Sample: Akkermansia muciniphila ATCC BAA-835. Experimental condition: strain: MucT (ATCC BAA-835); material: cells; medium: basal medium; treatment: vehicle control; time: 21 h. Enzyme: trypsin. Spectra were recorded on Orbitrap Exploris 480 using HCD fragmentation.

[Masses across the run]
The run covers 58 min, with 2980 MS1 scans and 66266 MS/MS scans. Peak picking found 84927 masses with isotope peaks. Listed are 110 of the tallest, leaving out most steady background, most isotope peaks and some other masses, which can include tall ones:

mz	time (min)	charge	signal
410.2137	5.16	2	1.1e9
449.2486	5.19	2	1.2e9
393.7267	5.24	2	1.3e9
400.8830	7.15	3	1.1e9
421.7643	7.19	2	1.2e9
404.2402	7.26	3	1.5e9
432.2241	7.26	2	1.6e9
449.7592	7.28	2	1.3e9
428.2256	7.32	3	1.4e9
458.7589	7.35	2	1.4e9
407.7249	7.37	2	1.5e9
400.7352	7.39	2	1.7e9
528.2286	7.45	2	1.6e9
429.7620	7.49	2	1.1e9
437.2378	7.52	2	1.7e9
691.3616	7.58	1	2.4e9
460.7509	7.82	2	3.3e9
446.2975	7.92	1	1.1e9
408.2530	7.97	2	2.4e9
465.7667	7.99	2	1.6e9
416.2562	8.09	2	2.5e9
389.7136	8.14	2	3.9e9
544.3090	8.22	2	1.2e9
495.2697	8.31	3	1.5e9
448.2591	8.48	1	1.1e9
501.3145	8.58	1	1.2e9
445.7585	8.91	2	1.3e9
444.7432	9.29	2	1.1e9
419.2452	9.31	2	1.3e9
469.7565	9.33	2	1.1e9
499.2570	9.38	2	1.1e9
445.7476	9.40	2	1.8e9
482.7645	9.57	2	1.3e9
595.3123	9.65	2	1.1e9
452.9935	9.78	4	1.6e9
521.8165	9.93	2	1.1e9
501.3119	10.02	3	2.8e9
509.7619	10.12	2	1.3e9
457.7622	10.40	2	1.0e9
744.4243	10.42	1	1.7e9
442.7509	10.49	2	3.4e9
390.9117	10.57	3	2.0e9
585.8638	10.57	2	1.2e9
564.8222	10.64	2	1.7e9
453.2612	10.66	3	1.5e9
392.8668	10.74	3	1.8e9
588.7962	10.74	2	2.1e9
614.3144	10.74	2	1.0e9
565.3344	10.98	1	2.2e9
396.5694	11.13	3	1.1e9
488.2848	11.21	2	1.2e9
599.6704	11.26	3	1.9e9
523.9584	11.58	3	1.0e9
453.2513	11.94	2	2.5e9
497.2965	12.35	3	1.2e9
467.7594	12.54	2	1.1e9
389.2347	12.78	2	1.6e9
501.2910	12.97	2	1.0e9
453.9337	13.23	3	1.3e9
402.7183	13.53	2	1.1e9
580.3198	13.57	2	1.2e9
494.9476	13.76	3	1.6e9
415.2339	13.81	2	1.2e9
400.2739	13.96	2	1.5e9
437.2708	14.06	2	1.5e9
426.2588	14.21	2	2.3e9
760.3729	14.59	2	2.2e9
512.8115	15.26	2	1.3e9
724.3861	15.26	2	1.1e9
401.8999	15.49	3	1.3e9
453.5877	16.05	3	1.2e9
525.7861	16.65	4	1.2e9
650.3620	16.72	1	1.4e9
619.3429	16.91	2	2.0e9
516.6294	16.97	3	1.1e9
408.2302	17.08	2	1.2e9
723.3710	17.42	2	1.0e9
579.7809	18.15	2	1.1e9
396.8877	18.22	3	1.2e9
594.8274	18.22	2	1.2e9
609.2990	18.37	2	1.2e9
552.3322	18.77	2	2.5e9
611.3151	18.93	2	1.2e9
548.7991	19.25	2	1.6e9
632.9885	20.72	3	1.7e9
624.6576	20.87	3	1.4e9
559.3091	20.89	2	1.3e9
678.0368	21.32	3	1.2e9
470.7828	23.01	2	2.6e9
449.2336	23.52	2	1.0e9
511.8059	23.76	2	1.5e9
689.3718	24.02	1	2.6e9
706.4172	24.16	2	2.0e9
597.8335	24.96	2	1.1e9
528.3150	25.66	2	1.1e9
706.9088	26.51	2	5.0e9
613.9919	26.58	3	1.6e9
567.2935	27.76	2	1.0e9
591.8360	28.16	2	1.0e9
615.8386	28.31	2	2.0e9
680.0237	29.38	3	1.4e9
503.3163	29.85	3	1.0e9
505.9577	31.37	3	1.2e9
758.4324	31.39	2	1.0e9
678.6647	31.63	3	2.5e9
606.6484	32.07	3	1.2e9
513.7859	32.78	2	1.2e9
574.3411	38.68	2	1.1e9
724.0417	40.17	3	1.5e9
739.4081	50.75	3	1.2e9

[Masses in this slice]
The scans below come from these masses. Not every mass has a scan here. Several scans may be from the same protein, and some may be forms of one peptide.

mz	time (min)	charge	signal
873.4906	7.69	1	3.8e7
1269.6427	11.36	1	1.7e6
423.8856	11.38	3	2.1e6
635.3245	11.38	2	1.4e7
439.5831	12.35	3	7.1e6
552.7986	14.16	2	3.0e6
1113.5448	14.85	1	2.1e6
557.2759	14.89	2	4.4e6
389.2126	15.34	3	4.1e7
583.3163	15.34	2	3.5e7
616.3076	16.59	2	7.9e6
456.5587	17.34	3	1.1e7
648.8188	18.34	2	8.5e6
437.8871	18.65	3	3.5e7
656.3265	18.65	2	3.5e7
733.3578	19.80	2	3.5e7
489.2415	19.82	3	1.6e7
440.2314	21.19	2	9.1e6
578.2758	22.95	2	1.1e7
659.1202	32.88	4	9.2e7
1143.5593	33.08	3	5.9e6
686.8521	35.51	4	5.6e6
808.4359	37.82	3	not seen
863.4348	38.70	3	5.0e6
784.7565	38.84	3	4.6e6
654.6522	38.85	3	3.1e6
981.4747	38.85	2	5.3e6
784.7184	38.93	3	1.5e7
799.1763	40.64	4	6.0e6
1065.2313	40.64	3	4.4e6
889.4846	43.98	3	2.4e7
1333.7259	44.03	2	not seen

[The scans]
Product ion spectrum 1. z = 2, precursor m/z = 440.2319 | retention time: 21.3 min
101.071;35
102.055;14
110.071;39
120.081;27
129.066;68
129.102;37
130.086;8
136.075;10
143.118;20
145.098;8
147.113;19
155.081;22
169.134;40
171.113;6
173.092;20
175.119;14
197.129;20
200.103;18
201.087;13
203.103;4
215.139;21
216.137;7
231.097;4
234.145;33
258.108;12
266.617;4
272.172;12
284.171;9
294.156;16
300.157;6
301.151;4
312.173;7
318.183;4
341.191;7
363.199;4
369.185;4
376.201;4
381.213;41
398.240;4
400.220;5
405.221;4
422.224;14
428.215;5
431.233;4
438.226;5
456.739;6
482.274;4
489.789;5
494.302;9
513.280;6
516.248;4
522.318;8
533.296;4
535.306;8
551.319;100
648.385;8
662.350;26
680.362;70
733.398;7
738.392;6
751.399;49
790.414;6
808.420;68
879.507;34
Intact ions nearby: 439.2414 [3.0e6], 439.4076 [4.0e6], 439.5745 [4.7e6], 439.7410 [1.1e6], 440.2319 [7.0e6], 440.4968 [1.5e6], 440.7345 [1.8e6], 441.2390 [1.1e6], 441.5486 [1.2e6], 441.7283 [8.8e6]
What each peak is:
y(1) +K: 147.113
y(2) +S: 234.145
y(3) +F: 381.213
y(4) +L: 494.302
y(5) +G: 551.319
y(6) +E: 680.362
y(7) +A: 751.399
y(7)++: 376.201
y(8) +G: 808.420
b(2) +AG: 129.066
b(3) +A: 200.103
y(1)-H2O: 129.102
y(1)-NH3: 130.086
y(2)-H2O: 216.137
y(3)-H2O: 363.199
y(6)-H2O: 662.350
y(8)-H2O: 790.414
a(2): 101.071
GL-CO internal: 143.118
GL internal: 171.113
AE-CO internal: 173.092
AE internal: 201.087
GAE internal: 258.108
EGL internal: 300.157
GLF internal: 318.183
imm. E: 102.055
imm. F: 120.081
Rank 1: AGAEGLFSK
Certainty: 0.99
Source protein: beta-N-acetylhexosaminidase (Amuc_1924, B2UNM1)

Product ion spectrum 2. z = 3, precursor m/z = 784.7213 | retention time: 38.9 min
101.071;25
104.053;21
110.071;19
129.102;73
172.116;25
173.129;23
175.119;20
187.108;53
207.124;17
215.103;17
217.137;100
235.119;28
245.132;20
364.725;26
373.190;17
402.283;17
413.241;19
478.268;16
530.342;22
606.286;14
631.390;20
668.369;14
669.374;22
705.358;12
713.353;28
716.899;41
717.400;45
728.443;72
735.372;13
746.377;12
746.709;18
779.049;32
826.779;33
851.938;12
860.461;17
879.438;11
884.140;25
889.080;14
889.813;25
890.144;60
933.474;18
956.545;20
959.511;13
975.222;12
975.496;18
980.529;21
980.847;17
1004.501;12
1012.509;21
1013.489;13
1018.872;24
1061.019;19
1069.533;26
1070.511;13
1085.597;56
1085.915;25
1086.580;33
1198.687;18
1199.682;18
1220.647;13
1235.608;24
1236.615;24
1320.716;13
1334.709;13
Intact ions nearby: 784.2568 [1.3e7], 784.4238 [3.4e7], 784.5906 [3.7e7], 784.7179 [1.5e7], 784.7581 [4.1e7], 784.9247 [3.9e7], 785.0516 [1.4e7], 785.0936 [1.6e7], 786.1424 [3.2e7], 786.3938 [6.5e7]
What each peak is:
y(1) +R: 175.119
y(6)++: 413.241
y(10)++: 669.374
y(13)++ +SYD: 851.938
y(14)++ +Y: 933.474
y(16)++ +GT: 1012.509
y(17)++ +N: 1069.533
y(17)+++: 713.353
y(18)+++ +V: 746.377
b(2) +DV: 215.103
y(10)-NH3: 1320.716
y(15)-NH3++: 975.496
y(17)-NH3++: 1061.019
a(2): 187.108
prec-NH3+++: 779.049
imm. Q: 101.071
y(18)+++ M+1: 746.709
Rank 1: DVNGTYSYDQIRDLFRYAR
Certainty: 0.90
Source protein: beta-N-acetylhexosaminidase (Amuc_1924, B2UNM1)

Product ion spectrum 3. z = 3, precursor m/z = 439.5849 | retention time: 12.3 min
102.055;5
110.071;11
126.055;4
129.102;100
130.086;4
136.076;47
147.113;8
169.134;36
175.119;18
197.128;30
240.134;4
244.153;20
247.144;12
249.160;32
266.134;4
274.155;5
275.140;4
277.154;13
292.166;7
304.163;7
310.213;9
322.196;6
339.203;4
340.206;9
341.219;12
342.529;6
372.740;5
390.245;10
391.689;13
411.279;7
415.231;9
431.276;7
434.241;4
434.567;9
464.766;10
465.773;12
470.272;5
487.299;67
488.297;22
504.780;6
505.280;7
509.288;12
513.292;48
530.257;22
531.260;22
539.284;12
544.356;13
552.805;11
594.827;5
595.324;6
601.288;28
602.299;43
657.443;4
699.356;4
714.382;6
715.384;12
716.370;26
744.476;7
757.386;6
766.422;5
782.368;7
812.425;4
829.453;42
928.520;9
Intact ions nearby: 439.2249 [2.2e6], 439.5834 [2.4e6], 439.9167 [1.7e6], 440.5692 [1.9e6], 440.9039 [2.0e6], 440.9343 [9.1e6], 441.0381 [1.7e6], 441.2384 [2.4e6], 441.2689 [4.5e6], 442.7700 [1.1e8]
What each peak is:
y(1) +R: 175.119
y(3) +SK: 390.245
y(4) +P: 487.299
y(4)++: 244.153
y(6) +ND: 716.370
y(7) +L: 829.453
y(7)++: 415.231
y(8) +V: 928.520
y(8)++: 464.766
y(9)++ +P: 513.292
y(9)+++: 342.529
y(10)++ +Y: 594.827
b(2) +KY: 292.166
y(9)-NH3++: 504.780
b(2)-H2O: 274.155
b(2)-NH3: 275.140
b(4)-H2O: 470.272
b(7)-H2O: 812.425
PVL internal: 310.213
PVLND internal: 539.284
imm. Y: 136.076
y(9)-NH3++ M+1: 505.280
y(10)++ M+1: 595.324
Rank 1: KYPVLNDPSKR
Certainty: 0.99
Source protein: beta-N-acetylhexosaminidase (Amuc_1924, B2UNM1)

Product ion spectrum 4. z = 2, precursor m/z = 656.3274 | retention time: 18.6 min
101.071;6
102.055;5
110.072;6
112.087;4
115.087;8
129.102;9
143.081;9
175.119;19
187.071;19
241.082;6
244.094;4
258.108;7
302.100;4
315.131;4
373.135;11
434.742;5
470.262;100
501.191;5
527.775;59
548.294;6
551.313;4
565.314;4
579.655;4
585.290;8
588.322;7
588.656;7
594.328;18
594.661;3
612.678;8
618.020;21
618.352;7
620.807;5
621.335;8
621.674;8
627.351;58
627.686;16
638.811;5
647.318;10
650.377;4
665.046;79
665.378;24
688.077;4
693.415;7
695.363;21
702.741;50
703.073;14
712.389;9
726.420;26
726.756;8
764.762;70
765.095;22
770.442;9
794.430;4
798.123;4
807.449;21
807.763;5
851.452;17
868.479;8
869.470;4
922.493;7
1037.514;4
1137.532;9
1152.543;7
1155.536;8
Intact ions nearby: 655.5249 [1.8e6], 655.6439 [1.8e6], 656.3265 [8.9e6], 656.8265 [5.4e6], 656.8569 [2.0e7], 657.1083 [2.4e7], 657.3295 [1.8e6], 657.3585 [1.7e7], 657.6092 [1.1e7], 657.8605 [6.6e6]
What each peak is:
y(1) +R: 175.119
y(5): 712.389
y(7) +GV: 868.479
y(7)++: 434.742
y(8)++ +A: 470.262
y(9)++ +D: 527.775
y(10)++ +D: 585.290
y(11)++ +A: 620.807
b(2) +AA: 143.081
b(3) +D: 258.108
b(4) +D: 373.135
b(6) +AG: 501.191
b(11): 1137.532
y(4)-NH3: 548.294
y(5)-NH3: 695.363
y(6)-NH3: 794.430
y(7)-NH3: 851.452
y(8)-NH3: 922.493
y(9)-NH3: 1037.514
y(10)-NH3: 1152.543
a(2): 115.087
prec-H2O++: 647.318
DAG internal: 244.094
ADD internal: 302.100
imm. R-NH3: 112.087
Rank 1: AADDAGVFYARR
Certainty: 0.99
Source protein: beta-N-acetylhexosaminidase (Amuc_1924, B2UNM1)

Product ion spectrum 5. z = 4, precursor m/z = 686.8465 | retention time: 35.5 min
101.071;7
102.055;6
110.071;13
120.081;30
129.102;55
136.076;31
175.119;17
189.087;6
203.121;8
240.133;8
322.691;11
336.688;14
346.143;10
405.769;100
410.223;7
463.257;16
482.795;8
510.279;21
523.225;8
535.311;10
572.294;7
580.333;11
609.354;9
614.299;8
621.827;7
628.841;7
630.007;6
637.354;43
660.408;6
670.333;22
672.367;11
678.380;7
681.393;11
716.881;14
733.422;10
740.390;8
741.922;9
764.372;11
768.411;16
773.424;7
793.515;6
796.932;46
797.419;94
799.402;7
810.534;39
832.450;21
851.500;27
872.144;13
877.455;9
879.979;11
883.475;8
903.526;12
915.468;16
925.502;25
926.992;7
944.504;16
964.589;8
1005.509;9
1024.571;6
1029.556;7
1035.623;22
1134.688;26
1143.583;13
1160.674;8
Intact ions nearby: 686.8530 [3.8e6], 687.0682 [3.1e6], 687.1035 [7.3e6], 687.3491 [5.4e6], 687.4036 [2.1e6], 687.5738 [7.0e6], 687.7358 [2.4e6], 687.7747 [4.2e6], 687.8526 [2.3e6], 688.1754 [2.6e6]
What each peak is:
y(1) +R: 175.119
y(7): 810.534
y(7)++: 405.769
y(10)++ +SFD: 580.333
y(11)++ +N: 637.354
y(14)++ +GYV: 796.932
y(15)++ +A: 832.450
y(11)-NH3++: 628.841
y(12)-NH3++: 678.380
b(2)-NH3: 240.133
b(2)-H2O++: 120.081
b(5)-NH3: 614.299
a(1): 101.071
prec+++: 915.468
imm. Y: 136.076
Rank 1: QKNPYFDSTAGYVNSFDPGILVRR
Certainty: 0.90
Source protein: beta-N-acetylhexosaminidase (Amuc_1924, B2UNM1)
Probable co-eluting peptide: RPELLLELAVKGMVPHTR (3+, m/z 687.07): y(4) 510.279, y(6) 740.390, b(7) 851.500, y(8) 925.502, b(8) 964.589, y(9) 1024.571, b(9) 1035.623, b(10) 1134.688

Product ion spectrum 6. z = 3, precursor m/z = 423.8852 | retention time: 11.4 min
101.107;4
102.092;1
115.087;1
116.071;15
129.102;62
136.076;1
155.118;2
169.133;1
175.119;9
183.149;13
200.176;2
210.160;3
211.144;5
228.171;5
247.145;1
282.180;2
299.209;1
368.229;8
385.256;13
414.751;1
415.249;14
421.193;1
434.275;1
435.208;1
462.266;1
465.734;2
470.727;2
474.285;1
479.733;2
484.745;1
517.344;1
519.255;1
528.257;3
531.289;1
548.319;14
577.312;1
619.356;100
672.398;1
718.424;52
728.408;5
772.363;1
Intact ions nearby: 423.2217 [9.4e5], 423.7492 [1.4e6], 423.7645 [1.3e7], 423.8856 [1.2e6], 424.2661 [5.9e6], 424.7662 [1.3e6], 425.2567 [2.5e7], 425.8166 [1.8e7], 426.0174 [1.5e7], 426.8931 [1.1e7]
What each peak is:
y(1) +P: 116.071
b(6): 772.363
b(8)++ +VS: 479.733
b(9)++ +P: 528.257
b(8)-H2O++: 470.727
b(9)-H2O++: 519.255
imm. K: 101.107
Rank 1: REKQDDVSPVP
Certainty: 0.90
Source protein: beta-N-acetylhexosaminidase (Amuc_1924, B2UNM1)
Probable co-eluting peptide: KVAYPIR (2+, m/z 423.77): y(1) 175.119, b(2) 228.171, b(3) 299.209, y(3) 385.256, y(4) 548.319, y(5) 619.356, y(6) 718.424

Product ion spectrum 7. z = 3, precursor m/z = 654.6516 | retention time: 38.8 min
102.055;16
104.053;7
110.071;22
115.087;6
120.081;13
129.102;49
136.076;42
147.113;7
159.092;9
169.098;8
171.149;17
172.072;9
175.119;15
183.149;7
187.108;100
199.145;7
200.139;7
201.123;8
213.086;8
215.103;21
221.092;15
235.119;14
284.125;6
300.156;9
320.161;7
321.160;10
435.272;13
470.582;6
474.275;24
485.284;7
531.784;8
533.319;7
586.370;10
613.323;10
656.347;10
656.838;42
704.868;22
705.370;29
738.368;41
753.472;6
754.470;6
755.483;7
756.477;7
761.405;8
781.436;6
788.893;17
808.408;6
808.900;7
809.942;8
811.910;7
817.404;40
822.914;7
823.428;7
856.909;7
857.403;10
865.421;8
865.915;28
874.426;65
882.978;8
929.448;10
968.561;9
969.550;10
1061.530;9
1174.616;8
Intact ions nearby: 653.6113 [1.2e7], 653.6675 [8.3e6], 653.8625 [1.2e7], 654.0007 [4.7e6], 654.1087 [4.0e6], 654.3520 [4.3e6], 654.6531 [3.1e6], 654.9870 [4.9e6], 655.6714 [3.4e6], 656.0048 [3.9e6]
Relative to scan 2, this peptide measures about 390.21 Da lighter. Recurring here: that scan's b(2) and y(1). Moved by the same mass, divided by the ion's charge: scan 2's y(10)++ to 474.275 (y(7)++ here), y(13)++ to 656.838 (y(10)++ here), y(14)++ to 738.368 (y(11)++ here), y(16)++ to 817.404 (y(13)++ here), y(17)++ to 874.426 (y(14)++ here).
What each peak is:
y(1) +R: 175.119
y(3) +LF: 435.272
y(7)++: 474.275
y(8)++ +D: 531.784
y(9)++ +Y: 613.323
y(10)++ +S: 656.838
y(11)++ +Y: 738.368
y(12)++ +T: 788.893
y(13)++ +G: 817.404
y(14)++ +N: 874.426
b(2) +DV: 215.103
y(14)-H2O++: 865.421
y(14)-NH3++: 865.915
a(2): 187.108
NG internal: 172.072
imm. F: 120.081
imm. Y: 136.076
Rank 1: DVNGTYSYDQIRDLFR
Certainty: 0.99
Source protein: beta-N-acetylhexosaminidase (Amuc_1924, B2UNM1)

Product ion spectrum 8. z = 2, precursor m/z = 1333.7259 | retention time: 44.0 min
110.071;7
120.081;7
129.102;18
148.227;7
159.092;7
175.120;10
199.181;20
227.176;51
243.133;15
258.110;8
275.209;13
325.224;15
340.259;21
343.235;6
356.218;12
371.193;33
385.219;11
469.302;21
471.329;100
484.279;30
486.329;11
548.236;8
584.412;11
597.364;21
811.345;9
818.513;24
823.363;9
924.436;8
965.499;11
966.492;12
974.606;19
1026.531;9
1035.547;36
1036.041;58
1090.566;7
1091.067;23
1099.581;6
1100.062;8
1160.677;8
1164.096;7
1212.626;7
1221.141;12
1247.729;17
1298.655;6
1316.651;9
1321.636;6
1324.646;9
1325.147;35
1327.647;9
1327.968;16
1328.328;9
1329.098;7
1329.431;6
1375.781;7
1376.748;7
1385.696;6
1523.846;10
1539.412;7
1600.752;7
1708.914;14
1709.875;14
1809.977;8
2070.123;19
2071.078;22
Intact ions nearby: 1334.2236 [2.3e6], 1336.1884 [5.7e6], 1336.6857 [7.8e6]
What each peak is:
y(2) +KK: 275.209
y(4) +PV: 471.329
y(5) +I: 584.412
y(7) +SF: 818.513
y(9) +GV: 974.606
y(10) +W: 1160.677
y(11) +S: 1247.729
y(12) +Q: 1375.781
y(15) +GEF: 1708.914
y(16) +T: 1809.977
y(18)++ +PY: 1035.547
y(19)++ +Q: 1099.581
y(20)++ +E: 1164.096
b(2) +IL: 227.176
b(3) +I: 340.259
b(4) +E: 469.302
b(5) +Q: 597.364
y(1)-H2O: 129.102
y(18)-H2O++: 1026.531
y(19)-H2O++: 1090.566
y(19)-NH3++: 1091.067
a(2): 199.181
IE internal: 243.133
EQ internal: 258.110
PVK internal: 325.224
LIE internal: 356.218
IEQ internal: 371.193
LIEQ internal: 484.279
PYTGE internal: 548.236
imm. F: 120.081
imm. W: 159.092
y(18)++ M+1: 1036.041
Rank 1: ILIEQPYTGEFQSWGVSFIPVKK
Certainty: 0.90
Source protein: beta-N-acetylhexosaminidase (Amuc_1924, B2UNM1)

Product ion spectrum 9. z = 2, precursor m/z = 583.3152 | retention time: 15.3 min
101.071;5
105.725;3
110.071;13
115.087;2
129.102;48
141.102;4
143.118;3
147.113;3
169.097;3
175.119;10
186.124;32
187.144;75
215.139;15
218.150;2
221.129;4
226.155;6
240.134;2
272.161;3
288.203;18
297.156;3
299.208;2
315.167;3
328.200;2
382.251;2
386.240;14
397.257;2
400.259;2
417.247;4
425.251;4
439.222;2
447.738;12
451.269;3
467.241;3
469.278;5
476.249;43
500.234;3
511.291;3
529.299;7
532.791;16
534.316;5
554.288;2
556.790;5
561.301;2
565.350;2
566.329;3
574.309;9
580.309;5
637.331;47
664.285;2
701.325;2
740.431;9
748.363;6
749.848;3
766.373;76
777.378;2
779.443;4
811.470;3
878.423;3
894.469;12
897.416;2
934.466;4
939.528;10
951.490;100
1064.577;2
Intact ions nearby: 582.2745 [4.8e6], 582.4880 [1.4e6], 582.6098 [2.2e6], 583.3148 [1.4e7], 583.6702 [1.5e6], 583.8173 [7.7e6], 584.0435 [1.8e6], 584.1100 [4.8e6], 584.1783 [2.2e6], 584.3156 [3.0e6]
What each peak is:
y(1) +R: 175.119
y(2) +L: 288.203
y(3) +E: 417.247
y(4) +Y: 580.309
y(5) +G: 637.331
y(6) +E: 766.373
y(7) +K: 894.469
y(7)++: 447.738
y(8) +G: 951.490
y(8)++: 476.249
y(9) +L: 1064.577
y(9)++: 532.791
b(2) +TL: 215.139
b(3) +G: 272.161
b(4) +K: 400.259
b(5) +E: 529.299
b(8) +GYE: 878.423
y(6)-H2O: 748.363
y(7)-NH3++: 439.222
y(8)-NH3: 934.466
y(8)-H2O++: 467.241
b(5)-H2O: 511.291
a(2): 187.144
prec-H2O++: 574.309
GK internal: 186.124
GKE-H2O internal: 297.156
LGK internal: 299.208
GKE internal: 315.167
Rank 1: TLGKEGYELR
Certainty: 0.99
Source protein: beta-N-acetylhexosaminidase (Amuc_1924, B2UNM1)

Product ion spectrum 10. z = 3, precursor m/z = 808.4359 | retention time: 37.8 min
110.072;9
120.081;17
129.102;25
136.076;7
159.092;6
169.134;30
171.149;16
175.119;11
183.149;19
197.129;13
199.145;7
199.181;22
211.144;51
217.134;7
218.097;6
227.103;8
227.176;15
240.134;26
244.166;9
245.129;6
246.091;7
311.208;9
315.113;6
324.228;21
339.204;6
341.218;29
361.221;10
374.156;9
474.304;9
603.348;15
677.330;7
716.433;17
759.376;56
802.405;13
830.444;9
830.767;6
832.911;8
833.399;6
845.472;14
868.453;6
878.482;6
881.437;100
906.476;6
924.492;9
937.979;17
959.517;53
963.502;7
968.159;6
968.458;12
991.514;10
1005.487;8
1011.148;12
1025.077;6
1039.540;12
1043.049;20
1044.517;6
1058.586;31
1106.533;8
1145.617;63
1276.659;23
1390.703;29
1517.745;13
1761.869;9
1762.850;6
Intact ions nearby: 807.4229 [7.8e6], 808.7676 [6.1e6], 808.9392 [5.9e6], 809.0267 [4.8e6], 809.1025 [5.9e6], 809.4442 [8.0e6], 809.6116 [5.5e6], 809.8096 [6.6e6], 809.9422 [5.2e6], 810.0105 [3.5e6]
What each peak is:
y(2) +PK: 244.166
y(6): 677.330
y(8) +WK: 991.514
y(9) +D: 1106.533
y(13): 1517.745
y(13)++: 759.376
y(14)++ +F: 832.911
y(15) +P: 1761.869
y(15)++: 881.437
y(16)++ +I: 937.979
y(18)++ +PL: 1043.049
b(3) +AAP: 240.134
b(4) +V: 339.204
y(1)-H2O: 129.102
a(4): 311.208
PLI internal: 324.228
imm. F: 120.081
imm. W: 159.092
Rank 1: AAPVPLIPFPSQVDWKTGTC[+71.0371]PK
Certainty: 0.70
Source protein: beta-N-acetylhexosaminidase (Amuc_1924, B2UNM1), if the peptide is right

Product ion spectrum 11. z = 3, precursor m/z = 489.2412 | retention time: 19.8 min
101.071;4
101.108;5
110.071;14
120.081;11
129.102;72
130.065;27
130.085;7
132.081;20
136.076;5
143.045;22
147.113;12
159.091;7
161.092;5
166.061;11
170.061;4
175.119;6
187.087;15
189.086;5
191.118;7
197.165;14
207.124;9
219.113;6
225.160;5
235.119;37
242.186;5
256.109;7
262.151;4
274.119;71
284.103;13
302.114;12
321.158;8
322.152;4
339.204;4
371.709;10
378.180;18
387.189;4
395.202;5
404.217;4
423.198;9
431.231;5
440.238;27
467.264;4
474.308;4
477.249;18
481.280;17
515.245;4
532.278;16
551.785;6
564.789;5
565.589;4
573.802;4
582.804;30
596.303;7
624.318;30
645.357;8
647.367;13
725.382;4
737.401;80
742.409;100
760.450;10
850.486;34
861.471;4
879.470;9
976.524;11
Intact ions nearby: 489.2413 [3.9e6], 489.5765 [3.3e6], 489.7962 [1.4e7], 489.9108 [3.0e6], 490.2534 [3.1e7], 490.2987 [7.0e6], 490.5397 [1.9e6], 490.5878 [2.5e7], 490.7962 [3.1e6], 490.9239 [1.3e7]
What each peak is:
y(1) +K: 147.113
y(3) +QE: 404.217
y(4) +Q: 532.278
y(5) +L: 645.357
y(6) +P: 742.409
y(6)++: 371.709
y(7) +H: 879.470
y(7)++: 440.238
y(8) +P: 976.524
y(10)++ +TS: 582.804
b(2) +DW: 302.114
y(1)-H2O: 129.102
y(1)-NH3: 130.085
y(3)-NH3: 387.189
y(4)-NH3: 515.245
y(6)-NH3: 725.382
y(7)-H2O++: 431.231
y(10)-H2O++: 573.802
b(2)-H2O: 284.103
a(2): 274.119
SPH internal: 322.152
PLQ internal: 339.204
TSPH internal: 423.198
PLQQ internal: 467.264
PLQQE internal: 596.303
imm. Q: 101.071
imm. K: 101.108
imm. H: 110.071
imm. W: 159.091
Rank 1: DWTSPHPLQQEK
Certainty: 0.99
Source protein: beta-N-acetylhexosaminidase (Amuc_1924, B2UNM1)

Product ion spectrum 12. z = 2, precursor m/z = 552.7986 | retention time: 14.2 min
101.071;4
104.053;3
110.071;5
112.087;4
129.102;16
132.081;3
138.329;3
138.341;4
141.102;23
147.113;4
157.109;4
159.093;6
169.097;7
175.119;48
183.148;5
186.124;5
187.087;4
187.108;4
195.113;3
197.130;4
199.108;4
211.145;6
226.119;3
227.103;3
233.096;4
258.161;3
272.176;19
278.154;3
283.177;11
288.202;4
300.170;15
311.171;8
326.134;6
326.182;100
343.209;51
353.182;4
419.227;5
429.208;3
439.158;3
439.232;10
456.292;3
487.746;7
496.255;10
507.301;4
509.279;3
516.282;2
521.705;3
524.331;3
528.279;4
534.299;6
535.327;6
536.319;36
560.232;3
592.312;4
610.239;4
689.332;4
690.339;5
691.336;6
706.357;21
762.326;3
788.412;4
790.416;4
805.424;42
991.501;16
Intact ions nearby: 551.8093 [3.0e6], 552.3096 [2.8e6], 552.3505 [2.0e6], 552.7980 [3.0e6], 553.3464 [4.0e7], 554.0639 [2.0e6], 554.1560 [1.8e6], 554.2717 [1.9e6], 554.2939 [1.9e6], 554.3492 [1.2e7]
What each peak is:
y(1) +K: 147.113
y(2) +M: 278.154
y(5) +GKE: 592.312
y(6) +N: 706.357
y(7) +V: 805.424
y(8) +W: 991.501
y(8)++: 496.255
b(2) +IW: 300.170
y(1)-H2O: 129.102
y(6)-NH3: 689.332
y(8)-NH3++: 487.746
a(2): 272.176
NGKE internal: 429.208
imm. M: 104.053
imm. W: 159.093
Rank 1: IWVNGKEMK
Certainty: 0.99
Source protein: beta-N-acetylhexosaminidase (Amuc_1924, B2UNM1)

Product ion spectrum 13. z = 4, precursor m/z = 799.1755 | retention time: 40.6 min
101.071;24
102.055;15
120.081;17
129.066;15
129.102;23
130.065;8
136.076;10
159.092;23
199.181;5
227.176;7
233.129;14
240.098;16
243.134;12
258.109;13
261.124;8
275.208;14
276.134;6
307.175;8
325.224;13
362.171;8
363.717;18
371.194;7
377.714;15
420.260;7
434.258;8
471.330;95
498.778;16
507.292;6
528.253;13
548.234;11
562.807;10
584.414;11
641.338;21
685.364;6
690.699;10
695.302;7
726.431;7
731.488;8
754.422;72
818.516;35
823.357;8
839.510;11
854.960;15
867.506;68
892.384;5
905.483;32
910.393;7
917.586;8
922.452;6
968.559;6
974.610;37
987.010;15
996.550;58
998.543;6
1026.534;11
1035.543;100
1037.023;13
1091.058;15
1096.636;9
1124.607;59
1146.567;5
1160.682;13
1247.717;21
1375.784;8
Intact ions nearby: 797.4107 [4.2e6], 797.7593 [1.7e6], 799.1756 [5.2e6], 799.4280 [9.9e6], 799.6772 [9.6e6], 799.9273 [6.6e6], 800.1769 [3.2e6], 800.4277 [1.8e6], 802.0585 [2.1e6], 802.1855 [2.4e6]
Relative to scan 8, the neutral mass is about 527.24 Da heavier. The peaks in common include that scan's y(4), y(5), y(7), y(9), y(10), y(11), y(12) and y(18)++. Shifted by that mass: that scan's b(2) to 754.422 (b(7) here), b(3) to 867.506 (b(8) here), b(4) to 996.550 (b(9) here), b(5) to 1124.607 (b(10) here).
What each peak is:
y(2) +KK: 275.208
y(4) +PV: 471.330
y(5) +I: 584.414
y(6) +F: 731.488
y(7) +S: 818.516
y(8) +V: 917.586
y(9) +G: 974.610
y(10) +W: 1160.682
y(11) +S: 1247.717
y(12) +Q: 1375.784
y(15)++ +GEF: 854.960
y(16)++ +T: 905.483
y(17)++ +Y: 987.010
y(18)++ +P: 1035.543
y(18)+++: 690.699
b(2) +AG: 129.066
b(3) +E: 258.109
b(5) +NR: 528.253
b(6) +I: 641.338
b(7) +L: 754.422
b(7)++: 377.714
b(8) +I: 867.506
b(8)++: 434.258
b(9) +E: 996.550
b(9)++: 498.778
b(10) +Q: 1124.607
b(10)++: 562.807
y(1)-H2O: 129.102
y(18)-H2O++: 1026.534
y(19)-NH3++: 1091.058
b(3)-H2O: 240.098
a(2): 101.071
a(7): 726.431
a(8): 839.510
a(9): 968.559
IL-CO internal: 199.181
IL internal: 227.176
PY-CO internal: 233.129
IE internal: 243.134
PY internal: 261.124
FQ internal: 276.134
PVK internal: 325.224
PYT internal: 362.171
IEQ internal: 371.194
PYTGE internal: 548.234
PYTGEF internal: 695.302
imm. E: 102.055
imm. F: 120.081
imm. Y: 136.076
imm. W: 159.092
Rank 1: AGENRILIEQPYTGEFQSWGVSFIPVKK
Certainty: 0.99
Source protein: beta-N-acetylhexosaminidase (Amuc_1924, B2UNM1)

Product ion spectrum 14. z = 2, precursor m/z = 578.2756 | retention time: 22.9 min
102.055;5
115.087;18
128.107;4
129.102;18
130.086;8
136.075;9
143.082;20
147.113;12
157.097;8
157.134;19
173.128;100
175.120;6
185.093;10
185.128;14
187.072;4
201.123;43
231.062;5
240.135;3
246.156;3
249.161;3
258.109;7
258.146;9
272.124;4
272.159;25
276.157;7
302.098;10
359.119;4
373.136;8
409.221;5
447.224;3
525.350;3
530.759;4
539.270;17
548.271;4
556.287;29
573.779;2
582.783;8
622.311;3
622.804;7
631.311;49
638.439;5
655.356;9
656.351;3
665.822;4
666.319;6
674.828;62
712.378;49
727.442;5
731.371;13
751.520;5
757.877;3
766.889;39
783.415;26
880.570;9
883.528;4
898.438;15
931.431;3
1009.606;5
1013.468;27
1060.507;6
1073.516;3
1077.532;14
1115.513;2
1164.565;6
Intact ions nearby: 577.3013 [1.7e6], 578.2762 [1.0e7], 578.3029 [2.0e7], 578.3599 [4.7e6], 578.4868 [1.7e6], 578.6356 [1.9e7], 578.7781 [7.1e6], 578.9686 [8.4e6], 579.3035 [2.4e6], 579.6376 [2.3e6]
Compared with scan 4, this peptide measures about 156.10 Da lighter. Shared peaks include scan 4's b(2), b(3), b(4) and y(1). Shifted by that mass: scan 4's y(5) to 556.287 (y(4) here), y(7) to 712.378 (y(6) here).
What each peak is:
y(1) +R: 175.120
y(2) +A: 246.156
y(3) +Y: 409.221
y(4) +F: 556.287
y(5) +V: 655.356
y(6) +G: 712.378
y(7) +A: 783.415
y(8) +D: 898.438
y(9) +D: 1013.468
b(2) +AA: 143.082
b(3) +D: 258.109
b(4) +D: 373.136
a(2): 115.087
ADD internal: 302.098
DDAG internal: 359.119
imm. Y: 136.075
Rank 1: AADDAGVFYAR
Certainty: 0.99
Source protein: beta-N-acetylhexosaminidase (Amuc_1924, B2UNM1)
Probable co-eluting peptide: SIAISPSPFRETGNEK (3+, m/z 578.30): y(1) 147.113, b(2) 201.123, b(3) 272.159, y(2) 276.157, y(5) 548.271, y(9) 1077.532, y(10) 1164.565

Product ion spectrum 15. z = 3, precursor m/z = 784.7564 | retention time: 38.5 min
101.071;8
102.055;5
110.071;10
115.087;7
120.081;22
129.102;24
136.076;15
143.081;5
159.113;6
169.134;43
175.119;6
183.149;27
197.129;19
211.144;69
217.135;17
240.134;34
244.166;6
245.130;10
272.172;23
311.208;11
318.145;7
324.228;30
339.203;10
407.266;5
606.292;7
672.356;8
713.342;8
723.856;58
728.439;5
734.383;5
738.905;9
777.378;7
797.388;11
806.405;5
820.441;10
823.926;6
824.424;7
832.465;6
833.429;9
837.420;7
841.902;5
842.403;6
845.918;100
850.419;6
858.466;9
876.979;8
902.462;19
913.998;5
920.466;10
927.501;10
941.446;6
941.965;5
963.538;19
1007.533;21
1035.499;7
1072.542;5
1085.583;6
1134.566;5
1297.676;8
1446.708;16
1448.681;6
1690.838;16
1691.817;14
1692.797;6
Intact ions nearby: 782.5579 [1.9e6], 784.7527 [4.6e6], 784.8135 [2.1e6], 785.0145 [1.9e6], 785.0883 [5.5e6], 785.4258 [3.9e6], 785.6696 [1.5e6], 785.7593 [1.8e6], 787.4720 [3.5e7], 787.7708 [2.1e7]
What each peak is:
y(2) +PK: 244.166
y(6): 606.292
y(7) +K: 734.383
y(8) +W: 920.466
y(9) +D: 1035.499
y(10) +V: 1134.566
y(13) +PSQ: 1446.708
y(13)++: 723.856
y(14)++ +F: 797.388
y(15) +P: 1690.838
y(15)++: 845.918
y(16)++ +I: 902.462
y(18)++ +PL: 1007.533
b(2) +AA: 143.081
b(3) +P: 240.134
b(4) +V: 339.203
y(1)-H2O: 129.102
a(2): 115.087
a(4): 311.208
PV-CO internal: 169.134
PL-CO internal: 183.149
PV internal: 197.129
PL internal: 211.144
PF-CO internal: 217.135
PF internal: 245.130
PLI internal: 324.228
PVPL internal: 407.266
imm. Q: 101.071
imm. F: 120.081
Rank 1: AAPVPLIPFPSQVDWKTGTCPK
Certainty: 0.99
Source protein: beta-N-acetylhexosaminidase (Amuc_1924, B2UNM1)

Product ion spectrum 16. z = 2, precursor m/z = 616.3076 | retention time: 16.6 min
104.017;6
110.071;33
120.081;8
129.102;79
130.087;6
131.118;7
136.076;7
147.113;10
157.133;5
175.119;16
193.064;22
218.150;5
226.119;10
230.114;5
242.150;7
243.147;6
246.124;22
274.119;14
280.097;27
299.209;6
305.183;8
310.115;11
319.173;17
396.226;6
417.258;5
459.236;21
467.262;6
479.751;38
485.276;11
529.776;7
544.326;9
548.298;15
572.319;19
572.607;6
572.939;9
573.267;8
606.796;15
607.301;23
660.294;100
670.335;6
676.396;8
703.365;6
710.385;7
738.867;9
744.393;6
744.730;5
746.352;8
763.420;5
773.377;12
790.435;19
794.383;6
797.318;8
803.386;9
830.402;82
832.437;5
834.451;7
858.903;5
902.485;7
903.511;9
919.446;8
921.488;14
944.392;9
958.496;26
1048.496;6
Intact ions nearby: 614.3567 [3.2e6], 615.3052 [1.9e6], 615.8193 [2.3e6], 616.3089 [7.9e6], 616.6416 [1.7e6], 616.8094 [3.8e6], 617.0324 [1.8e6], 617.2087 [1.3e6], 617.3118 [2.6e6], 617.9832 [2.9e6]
What each peak is:
y(1) +R: 175.119
y(3) +GS: 319.173
y(6) +PED: 660.294
y(7) +I: 773.377
y(8) +G: 830.402
y(9) +K: 958.496
y(9)++: 479.751
b(2) +SW: 274.119
b(4) +KG: 459.236
b(5) +I: 572.319
a(2): 246.124
a(5): 544.326
prec-H2O++: 607.301
KGI internal: 299.209
Rank 1: SWKGIPEDGSR
Certainty: 0.75
Also possible: SWKGLPEDGSR, 0.20
These differ only by I and L, which have the same mass.
Source protein: beta-N-acetylhexosaminidase (Amuc_1924, B2UNM1)

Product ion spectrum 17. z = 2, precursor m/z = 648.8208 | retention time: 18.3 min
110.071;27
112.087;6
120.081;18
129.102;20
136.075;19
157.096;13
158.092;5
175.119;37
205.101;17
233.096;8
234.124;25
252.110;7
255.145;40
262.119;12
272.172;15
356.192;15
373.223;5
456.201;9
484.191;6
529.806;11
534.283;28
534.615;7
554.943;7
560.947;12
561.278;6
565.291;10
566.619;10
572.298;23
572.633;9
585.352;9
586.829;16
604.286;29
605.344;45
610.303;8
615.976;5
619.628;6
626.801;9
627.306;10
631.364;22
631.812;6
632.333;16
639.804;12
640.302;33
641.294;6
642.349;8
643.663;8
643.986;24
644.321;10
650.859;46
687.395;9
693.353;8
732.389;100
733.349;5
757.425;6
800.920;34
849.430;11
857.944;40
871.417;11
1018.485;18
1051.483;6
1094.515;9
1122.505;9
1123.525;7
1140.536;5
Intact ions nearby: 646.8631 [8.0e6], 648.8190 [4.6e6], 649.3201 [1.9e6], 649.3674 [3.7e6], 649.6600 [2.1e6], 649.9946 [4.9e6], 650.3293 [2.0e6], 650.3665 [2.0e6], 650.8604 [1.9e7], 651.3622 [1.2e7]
What each peak is:
y(1) +R: 175.119
y(6): 604.286
b(2) +NF: 262.119
b(4) +FR: 565.291
b(5) +Q: 693.353
b(9): 1051.483
b(10) +A: 1122.505
y(1)-NH3: 158.092
y(8)-NH3: 871.417
y(9)-NH3: 1018.485
a(2): 234.124
a(10): 1094.515
prec-H2O++: 639.804
prec-NH3++: 640.302
imm. R-NH3: 112.087
imm. F: 120.081
Rank 1: NFFRQPCGTAR
Certainty: 0.99
Source protein: beta-N-acetylhexosaminidase (Amuc_1924, B2UNM1)

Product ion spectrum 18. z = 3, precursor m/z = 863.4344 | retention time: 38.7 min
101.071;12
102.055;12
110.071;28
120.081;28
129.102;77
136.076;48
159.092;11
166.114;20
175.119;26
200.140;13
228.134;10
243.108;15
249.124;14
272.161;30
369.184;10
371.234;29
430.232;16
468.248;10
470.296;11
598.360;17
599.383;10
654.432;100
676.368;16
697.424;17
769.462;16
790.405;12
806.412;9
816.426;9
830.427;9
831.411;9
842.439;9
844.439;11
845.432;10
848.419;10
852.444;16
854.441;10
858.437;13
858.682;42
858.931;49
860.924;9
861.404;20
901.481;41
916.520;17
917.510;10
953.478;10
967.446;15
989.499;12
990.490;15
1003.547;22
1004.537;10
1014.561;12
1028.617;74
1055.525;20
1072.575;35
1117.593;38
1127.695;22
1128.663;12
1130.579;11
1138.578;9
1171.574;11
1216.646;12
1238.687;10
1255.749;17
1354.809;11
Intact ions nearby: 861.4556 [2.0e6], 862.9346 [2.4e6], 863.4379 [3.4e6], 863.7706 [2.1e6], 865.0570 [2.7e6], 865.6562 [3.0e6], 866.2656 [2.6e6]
What each peak is:
y(1) +R: 175.119
y(6): 654.432
y(7) +D: 769.462
y(8) +F: 916.520
y(9) +S: 1003.547
y(10) +N: 1117.593
y(11) +V: 1216.646
y(16)++: 848.419
b(4): 468.248
b(2)-H2O++: 120.081
a(1): 101.071
imm. Y: 136.076
Rank 1: QKNPYFDSTAGYVNSFDPGILVR
Certainty: 0.90
Source protein: beta-N-acetylhexosaminidase (Amuc_1924, B2UNM1)

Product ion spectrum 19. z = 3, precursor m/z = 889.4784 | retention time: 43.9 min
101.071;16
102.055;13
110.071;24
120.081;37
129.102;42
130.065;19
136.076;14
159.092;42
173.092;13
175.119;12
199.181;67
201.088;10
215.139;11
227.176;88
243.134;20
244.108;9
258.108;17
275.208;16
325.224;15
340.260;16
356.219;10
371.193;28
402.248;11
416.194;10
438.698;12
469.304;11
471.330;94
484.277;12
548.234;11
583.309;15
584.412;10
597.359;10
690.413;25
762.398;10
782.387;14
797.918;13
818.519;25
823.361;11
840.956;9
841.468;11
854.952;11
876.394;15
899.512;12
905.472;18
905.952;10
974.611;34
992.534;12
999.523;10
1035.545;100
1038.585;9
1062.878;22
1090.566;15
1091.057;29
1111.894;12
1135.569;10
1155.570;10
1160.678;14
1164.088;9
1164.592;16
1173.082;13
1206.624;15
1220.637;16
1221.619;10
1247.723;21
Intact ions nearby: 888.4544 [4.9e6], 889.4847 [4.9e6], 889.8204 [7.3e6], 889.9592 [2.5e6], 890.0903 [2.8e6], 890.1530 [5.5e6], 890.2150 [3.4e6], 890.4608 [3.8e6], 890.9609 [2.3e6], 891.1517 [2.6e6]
The same neutral mass as scan 8, at another charge and at about the same time. Shared peaks include that scan's y(4), y(5), y(7), y(9), y(10), y(11), y(18)++ and y(20)++.
What each peak is:
y(2) +KK: 275.208
y(4) +PV: 471.330
y(5) +I: 584.412
y(7) +SF: 818.519
y(9) +GV: 974.611
y(10) +W: 1160.678
y(11) +S: 1247.723
y(15)++: 854.952
y(16)++ +T: 905.472
y(18)++ +PY: 1035.545
y(20)++ +EQ: 1164.088
y(21)++ +I: 1220.637
b(2) +IL: 227.176
b(3) +I: 340.260
b(4) +E: 469.304
b(5) +Q: 597.359
y(1)-H2O: 129.102
y(19)-H2O++: 1090.566
y(19)-NH3++: 1091.057
y(20)-NH3++: 1155.570
a(2): 199.181
IE-CO internal: 215.139
IE internal: 243.134
WG internal: 244.108
EQ internal: 258.108
PVK internal: 325.224
LIE internal: 356.219
IEQ internal: 371.193
LIEQ internal: 484.277
PYTGE internal: 548.234
imm. Q: 101.071
imm. E: 102.055
imm. F: 120.081
imm. Y: 136.076
imm. W: 159.092
y(20)++ M+1: 1164.592
Rank 1: ILIEQPYTGEFQSWGVSFIPVKK
Certainty: 0.99
Source protein: beta-N-acetylhexosaminidase (Amuc_1924, B2UNM1)

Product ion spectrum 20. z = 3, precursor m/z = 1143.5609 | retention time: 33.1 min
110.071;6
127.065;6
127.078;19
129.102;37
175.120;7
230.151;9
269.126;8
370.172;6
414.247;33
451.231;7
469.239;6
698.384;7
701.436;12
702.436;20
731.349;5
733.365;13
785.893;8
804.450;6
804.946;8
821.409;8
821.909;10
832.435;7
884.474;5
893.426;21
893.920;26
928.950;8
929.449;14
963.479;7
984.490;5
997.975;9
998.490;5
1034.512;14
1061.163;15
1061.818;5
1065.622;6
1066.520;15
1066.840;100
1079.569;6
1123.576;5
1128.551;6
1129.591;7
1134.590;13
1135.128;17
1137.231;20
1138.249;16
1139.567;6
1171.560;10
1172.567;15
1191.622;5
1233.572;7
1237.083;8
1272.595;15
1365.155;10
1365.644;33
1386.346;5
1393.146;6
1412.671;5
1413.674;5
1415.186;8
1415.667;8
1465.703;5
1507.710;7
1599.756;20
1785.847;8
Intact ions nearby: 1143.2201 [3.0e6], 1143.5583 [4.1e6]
What each peak is:
y(1) +R: 175.120
y(4) +APA: 414.247
y(7) +GFD: 733.365
y(8) +V: 832.435
y(9) +M: 963.479
y(10) +A: 1034.512
y(11) +H: 1171.560
y(17): 1785.847
y(17)++: 893.426
y(18)++ +A: 928.950
y(25)++: 1365.155
b(2) +TK: 230.151
b(7): 698.384
b(8) +W: 884.474
b(14)++: 785.893
b(15)++ +A: 821.409
b(21)++: 1128.551
b(10)-H2O: 1066.520
PGN internal: 269.126
PGNT internal: 370.172
PGNTV internal: 469.239
imm. H: 110.071
b(15)++ M+1: 821.909
y(17)++ M+1: 893.920
y(18)++ M+1: 929.449
y(11) M+1: 1172.567
Rank 1: TKPGNTVWAETTFHAPVEGTMHAMVGFDAPAR isolated at M+2
Certainty: 0.90
Source protein: beta-N-acetylhexosaminidase (Amuc_1924, B2UNM1)

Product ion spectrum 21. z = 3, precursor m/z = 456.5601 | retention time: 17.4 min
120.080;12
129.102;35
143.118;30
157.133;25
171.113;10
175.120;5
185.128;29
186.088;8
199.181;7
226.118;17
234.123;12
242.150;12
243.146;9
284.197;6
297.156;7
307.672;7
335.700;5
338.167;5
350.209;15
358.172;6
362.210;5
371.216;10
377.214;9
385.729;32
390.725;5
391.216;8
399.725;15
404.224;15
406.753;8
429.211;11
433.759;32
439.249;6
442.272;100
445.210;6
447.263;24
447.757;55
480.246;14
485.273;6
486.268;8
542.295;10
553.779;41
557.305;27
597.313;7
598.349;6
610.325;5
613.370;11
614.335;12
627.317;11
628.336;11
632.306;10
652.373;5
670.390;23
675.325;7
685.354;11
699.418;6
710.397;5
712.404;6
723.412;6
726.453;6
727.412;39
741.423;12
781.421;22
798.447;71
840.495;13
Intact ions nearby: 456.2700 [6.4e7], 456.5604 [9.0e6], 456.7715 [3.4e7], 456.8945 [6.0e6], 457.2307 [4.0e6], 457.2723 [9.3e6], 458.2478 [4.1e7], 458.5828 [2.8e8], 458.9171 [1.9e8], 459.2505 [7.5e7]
What each peak is:
y(1) +R: 175.120
y(4) +GTA: 404.224
y(6) +PC[+71.0371]: 675.325
y(6)++: 338.167
y(8)++ +RQ: 480.246
y(9)++ +F: 553.779
y(10)++ +F: 627.317
a(2): 234.123
imm. F: 120.080
Rank 1: NFFRQPC[+71.0371]GTAR
Certainty: 0.40
Source protein: beta-N-acetylhexosaminidase (Amuc_1924, B2UNM1), if the peptide is right

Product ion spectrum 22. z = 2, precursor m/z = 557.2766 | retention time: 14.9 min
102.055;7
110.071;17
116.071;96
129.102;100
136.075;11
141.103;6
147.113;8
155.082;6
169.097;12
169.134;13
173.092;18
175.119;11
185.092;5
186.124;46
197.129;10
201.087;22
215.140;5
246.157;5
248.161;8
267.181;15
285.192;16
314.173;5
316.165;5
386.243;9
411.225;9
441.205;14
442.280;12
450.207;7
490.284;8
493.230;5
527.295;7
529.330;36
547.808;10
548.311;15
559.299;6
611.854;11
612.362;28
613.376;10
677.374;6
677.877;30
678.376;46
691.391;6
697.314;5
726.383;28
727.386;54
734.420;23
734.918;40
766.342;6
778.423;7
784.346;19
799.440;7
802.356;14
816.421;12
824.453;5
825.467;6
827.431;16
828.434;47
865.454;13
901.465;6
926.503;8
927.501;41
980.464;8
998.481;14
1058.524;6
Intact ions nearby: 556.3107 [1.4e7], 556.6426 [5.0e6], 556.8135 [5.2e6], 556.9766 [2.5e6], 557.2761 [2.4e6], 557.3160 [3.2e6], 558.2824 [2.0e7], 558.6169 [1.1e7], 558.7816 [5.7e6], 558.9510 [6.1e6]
What each peak is:
y(1) +P: 116.071
y(2) +V: 215.140
b(7): 802.356
b(8)++ +P: 450.207
b(9) +V: 998.481
y(2)-H2O: 197.129
b(6)-H2O: 697.314
b(7)-H2O: 784.346
b(8)-H2O++: 441.205
b(9)-H2O: 980.464
a(1): 102.055
Rank 1: EKQDDVSPVP
Certainty: 0.90
Source protein: beta-N-acetylhexosaminidase (Amuc_1924, B2UNM1)
Probable co-eluting peptide: GKVTPAFYTK (2+, m/z 556.31): y(1) 147.113, b(2) 186.124, y(2) 248.161, b(3) 285.192, b(4) 386.243, y(3) 411.225, y(6) 726.383, y(7) 827.431, y(8) 926.503

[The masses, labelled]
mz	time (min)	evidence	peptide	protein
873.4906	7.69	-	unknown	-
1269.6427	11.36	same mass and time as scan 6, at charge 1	REKQDDVSPVP	beta-N-acetylhexosaminidase (B2UNM1)
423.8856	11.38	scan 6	REKQDDVSPVP	beta-N-acetylhexosaminidase (B2UNM1)
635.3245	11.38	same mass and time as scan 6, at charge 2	REKQDDVSPVP	beta-N-acetylhexosaminidase (B2UNM1)
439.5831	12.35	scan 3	KYPVLNDPSKR	beta-N-acetylhexosaminidase (B2UNM1)
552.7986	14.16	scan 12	IWVNGKEMK	beta-N-acetylhexosaminidase (B2UNM1)
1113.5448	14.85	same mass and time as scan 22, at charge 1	EKQDDVSPVP	beta-N-acetylhexosaminidase (B2UNM1)
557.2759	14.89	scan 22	EKQDDVSPVP	beta-N-acetylhexosaminidase (B2UNM1)
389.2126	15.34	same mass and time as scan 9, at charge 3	TLGKEGYELR	beta-N-acetylhexosaminidase (B2UNM1)
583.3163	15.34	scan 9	TLGKEGYELR	beta-N-acetylhexosaminidase (B2UNM1)
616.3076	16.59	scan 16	SWKGIPEDGSR (I or L uncertain)	beta-N-acetylhexosaminidase (B2UNM1)
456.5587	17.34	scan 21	NFFRQPC[+71.0371]GTAR (only a guess)	beta-N-acetylhexosaminidase (B2UNM1), if the peptide is right
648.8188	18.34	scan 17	NFFRQPCGTAR	beta-N-acetylhexosaminidase (B2UNM1)
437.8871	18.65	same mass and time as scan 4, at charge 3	AADDAGVFYARR	beta-N-acetylhexosaminidase (B2UNM1)
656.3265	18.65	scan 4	AADDAGVFYARR	beta-N-acetylhexosaminidase (B2UNM1)
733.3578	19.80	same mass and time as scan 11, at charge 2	DWTSPHPLQQEK	beta-N-acetylhexosaminidase (B2UNM1)
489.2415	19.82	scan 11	DWTSPHPLQQEK	beta-N-acetylhexosaminidase (B2UNM1)
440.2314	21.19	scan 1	AGAEGLFSK	beta-N-acetylhexosaminidase (B2UNM1)
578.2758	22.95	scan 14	AADDAGVFYAR	beta-N-acetylhexosaminidase (B2UNM1)
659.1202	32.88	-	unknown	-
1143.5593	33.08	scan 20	TKPGNTVWAETTFHAPVEGTMHAMVGFDAPAR isolated at M+2	beta-N-acetylhexosaminidase (B2UNM1)
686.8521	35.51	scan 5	QKNPYFDSTAGYVNSFDPGILVRR	beta-N-acetylhexosaminidase (B2UNM1)
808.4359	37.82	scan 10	AAPVPLIPFPSQVDWKTGTC[+71.0371]PK (uncertain)	beta-N-acetylhexosaminidase (B2UNM1), if the peptide is right
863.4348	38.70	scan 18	QKNPYFDSTAGYVNSFDPGILVR	beta-N-acetylhexosaminidase (B2UNM1)
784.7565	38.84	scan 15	AAPVPLIPFPSQVDWKTGTCPK	beta-N-acetylhexosaminidase (B2UNM1)
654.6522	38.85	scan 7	DVNGTYSYDQIRDLFR	beta-N-acetylhexosaminidase (B2UNM1)
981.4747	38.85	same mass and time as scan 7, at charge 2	DVNGTYSYDQIRDLFR	beta-N-acetylhexosaminidase (B2UNM1)
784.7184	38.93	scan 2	DVNGTYSYDQIRDLFRYAR	beta-N-acetylhexosaminidase (B2UNM1)
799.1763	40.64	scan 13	AGENRILIEQPYTGEFQSWGVSFIPVKK	beta-N-acetylhexosaminidase (B2UNM1)
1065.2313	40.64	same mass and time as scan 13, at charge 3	AGENRILIEQPYTGEFQSWGVSFIPVKK	beta-N-acetylhexosaminidase (B2UNM1)
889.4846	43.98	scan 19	ILIEQPYTGEFQSWGVSFIPVKK	beta-N-acetylhexosaminidase (B2UNM1)
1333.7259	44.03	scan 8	ILIEQPYTGEFQSWGVSFIPVKK	beta-N-acetylhexosaminidase (B2UNM1)

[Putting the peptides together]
- Scans 1, 2, 3, 4, 5, 6, 7, 8, 9, 11, 12, 13, 14, 15, 16, 17, 18, 19, 20 and 22: 19 peptides of beta-N-acetylhexosaminidase (Amuc_1924, B2UNM1). These scans cover residues 24-57, 72-81, 91-102, 174-184, 189-207, 326-360, 401-411, 496-536, 557-565, 610-637 and 654-664 of its 664 residues. Scans 10 and 21 may belong here too.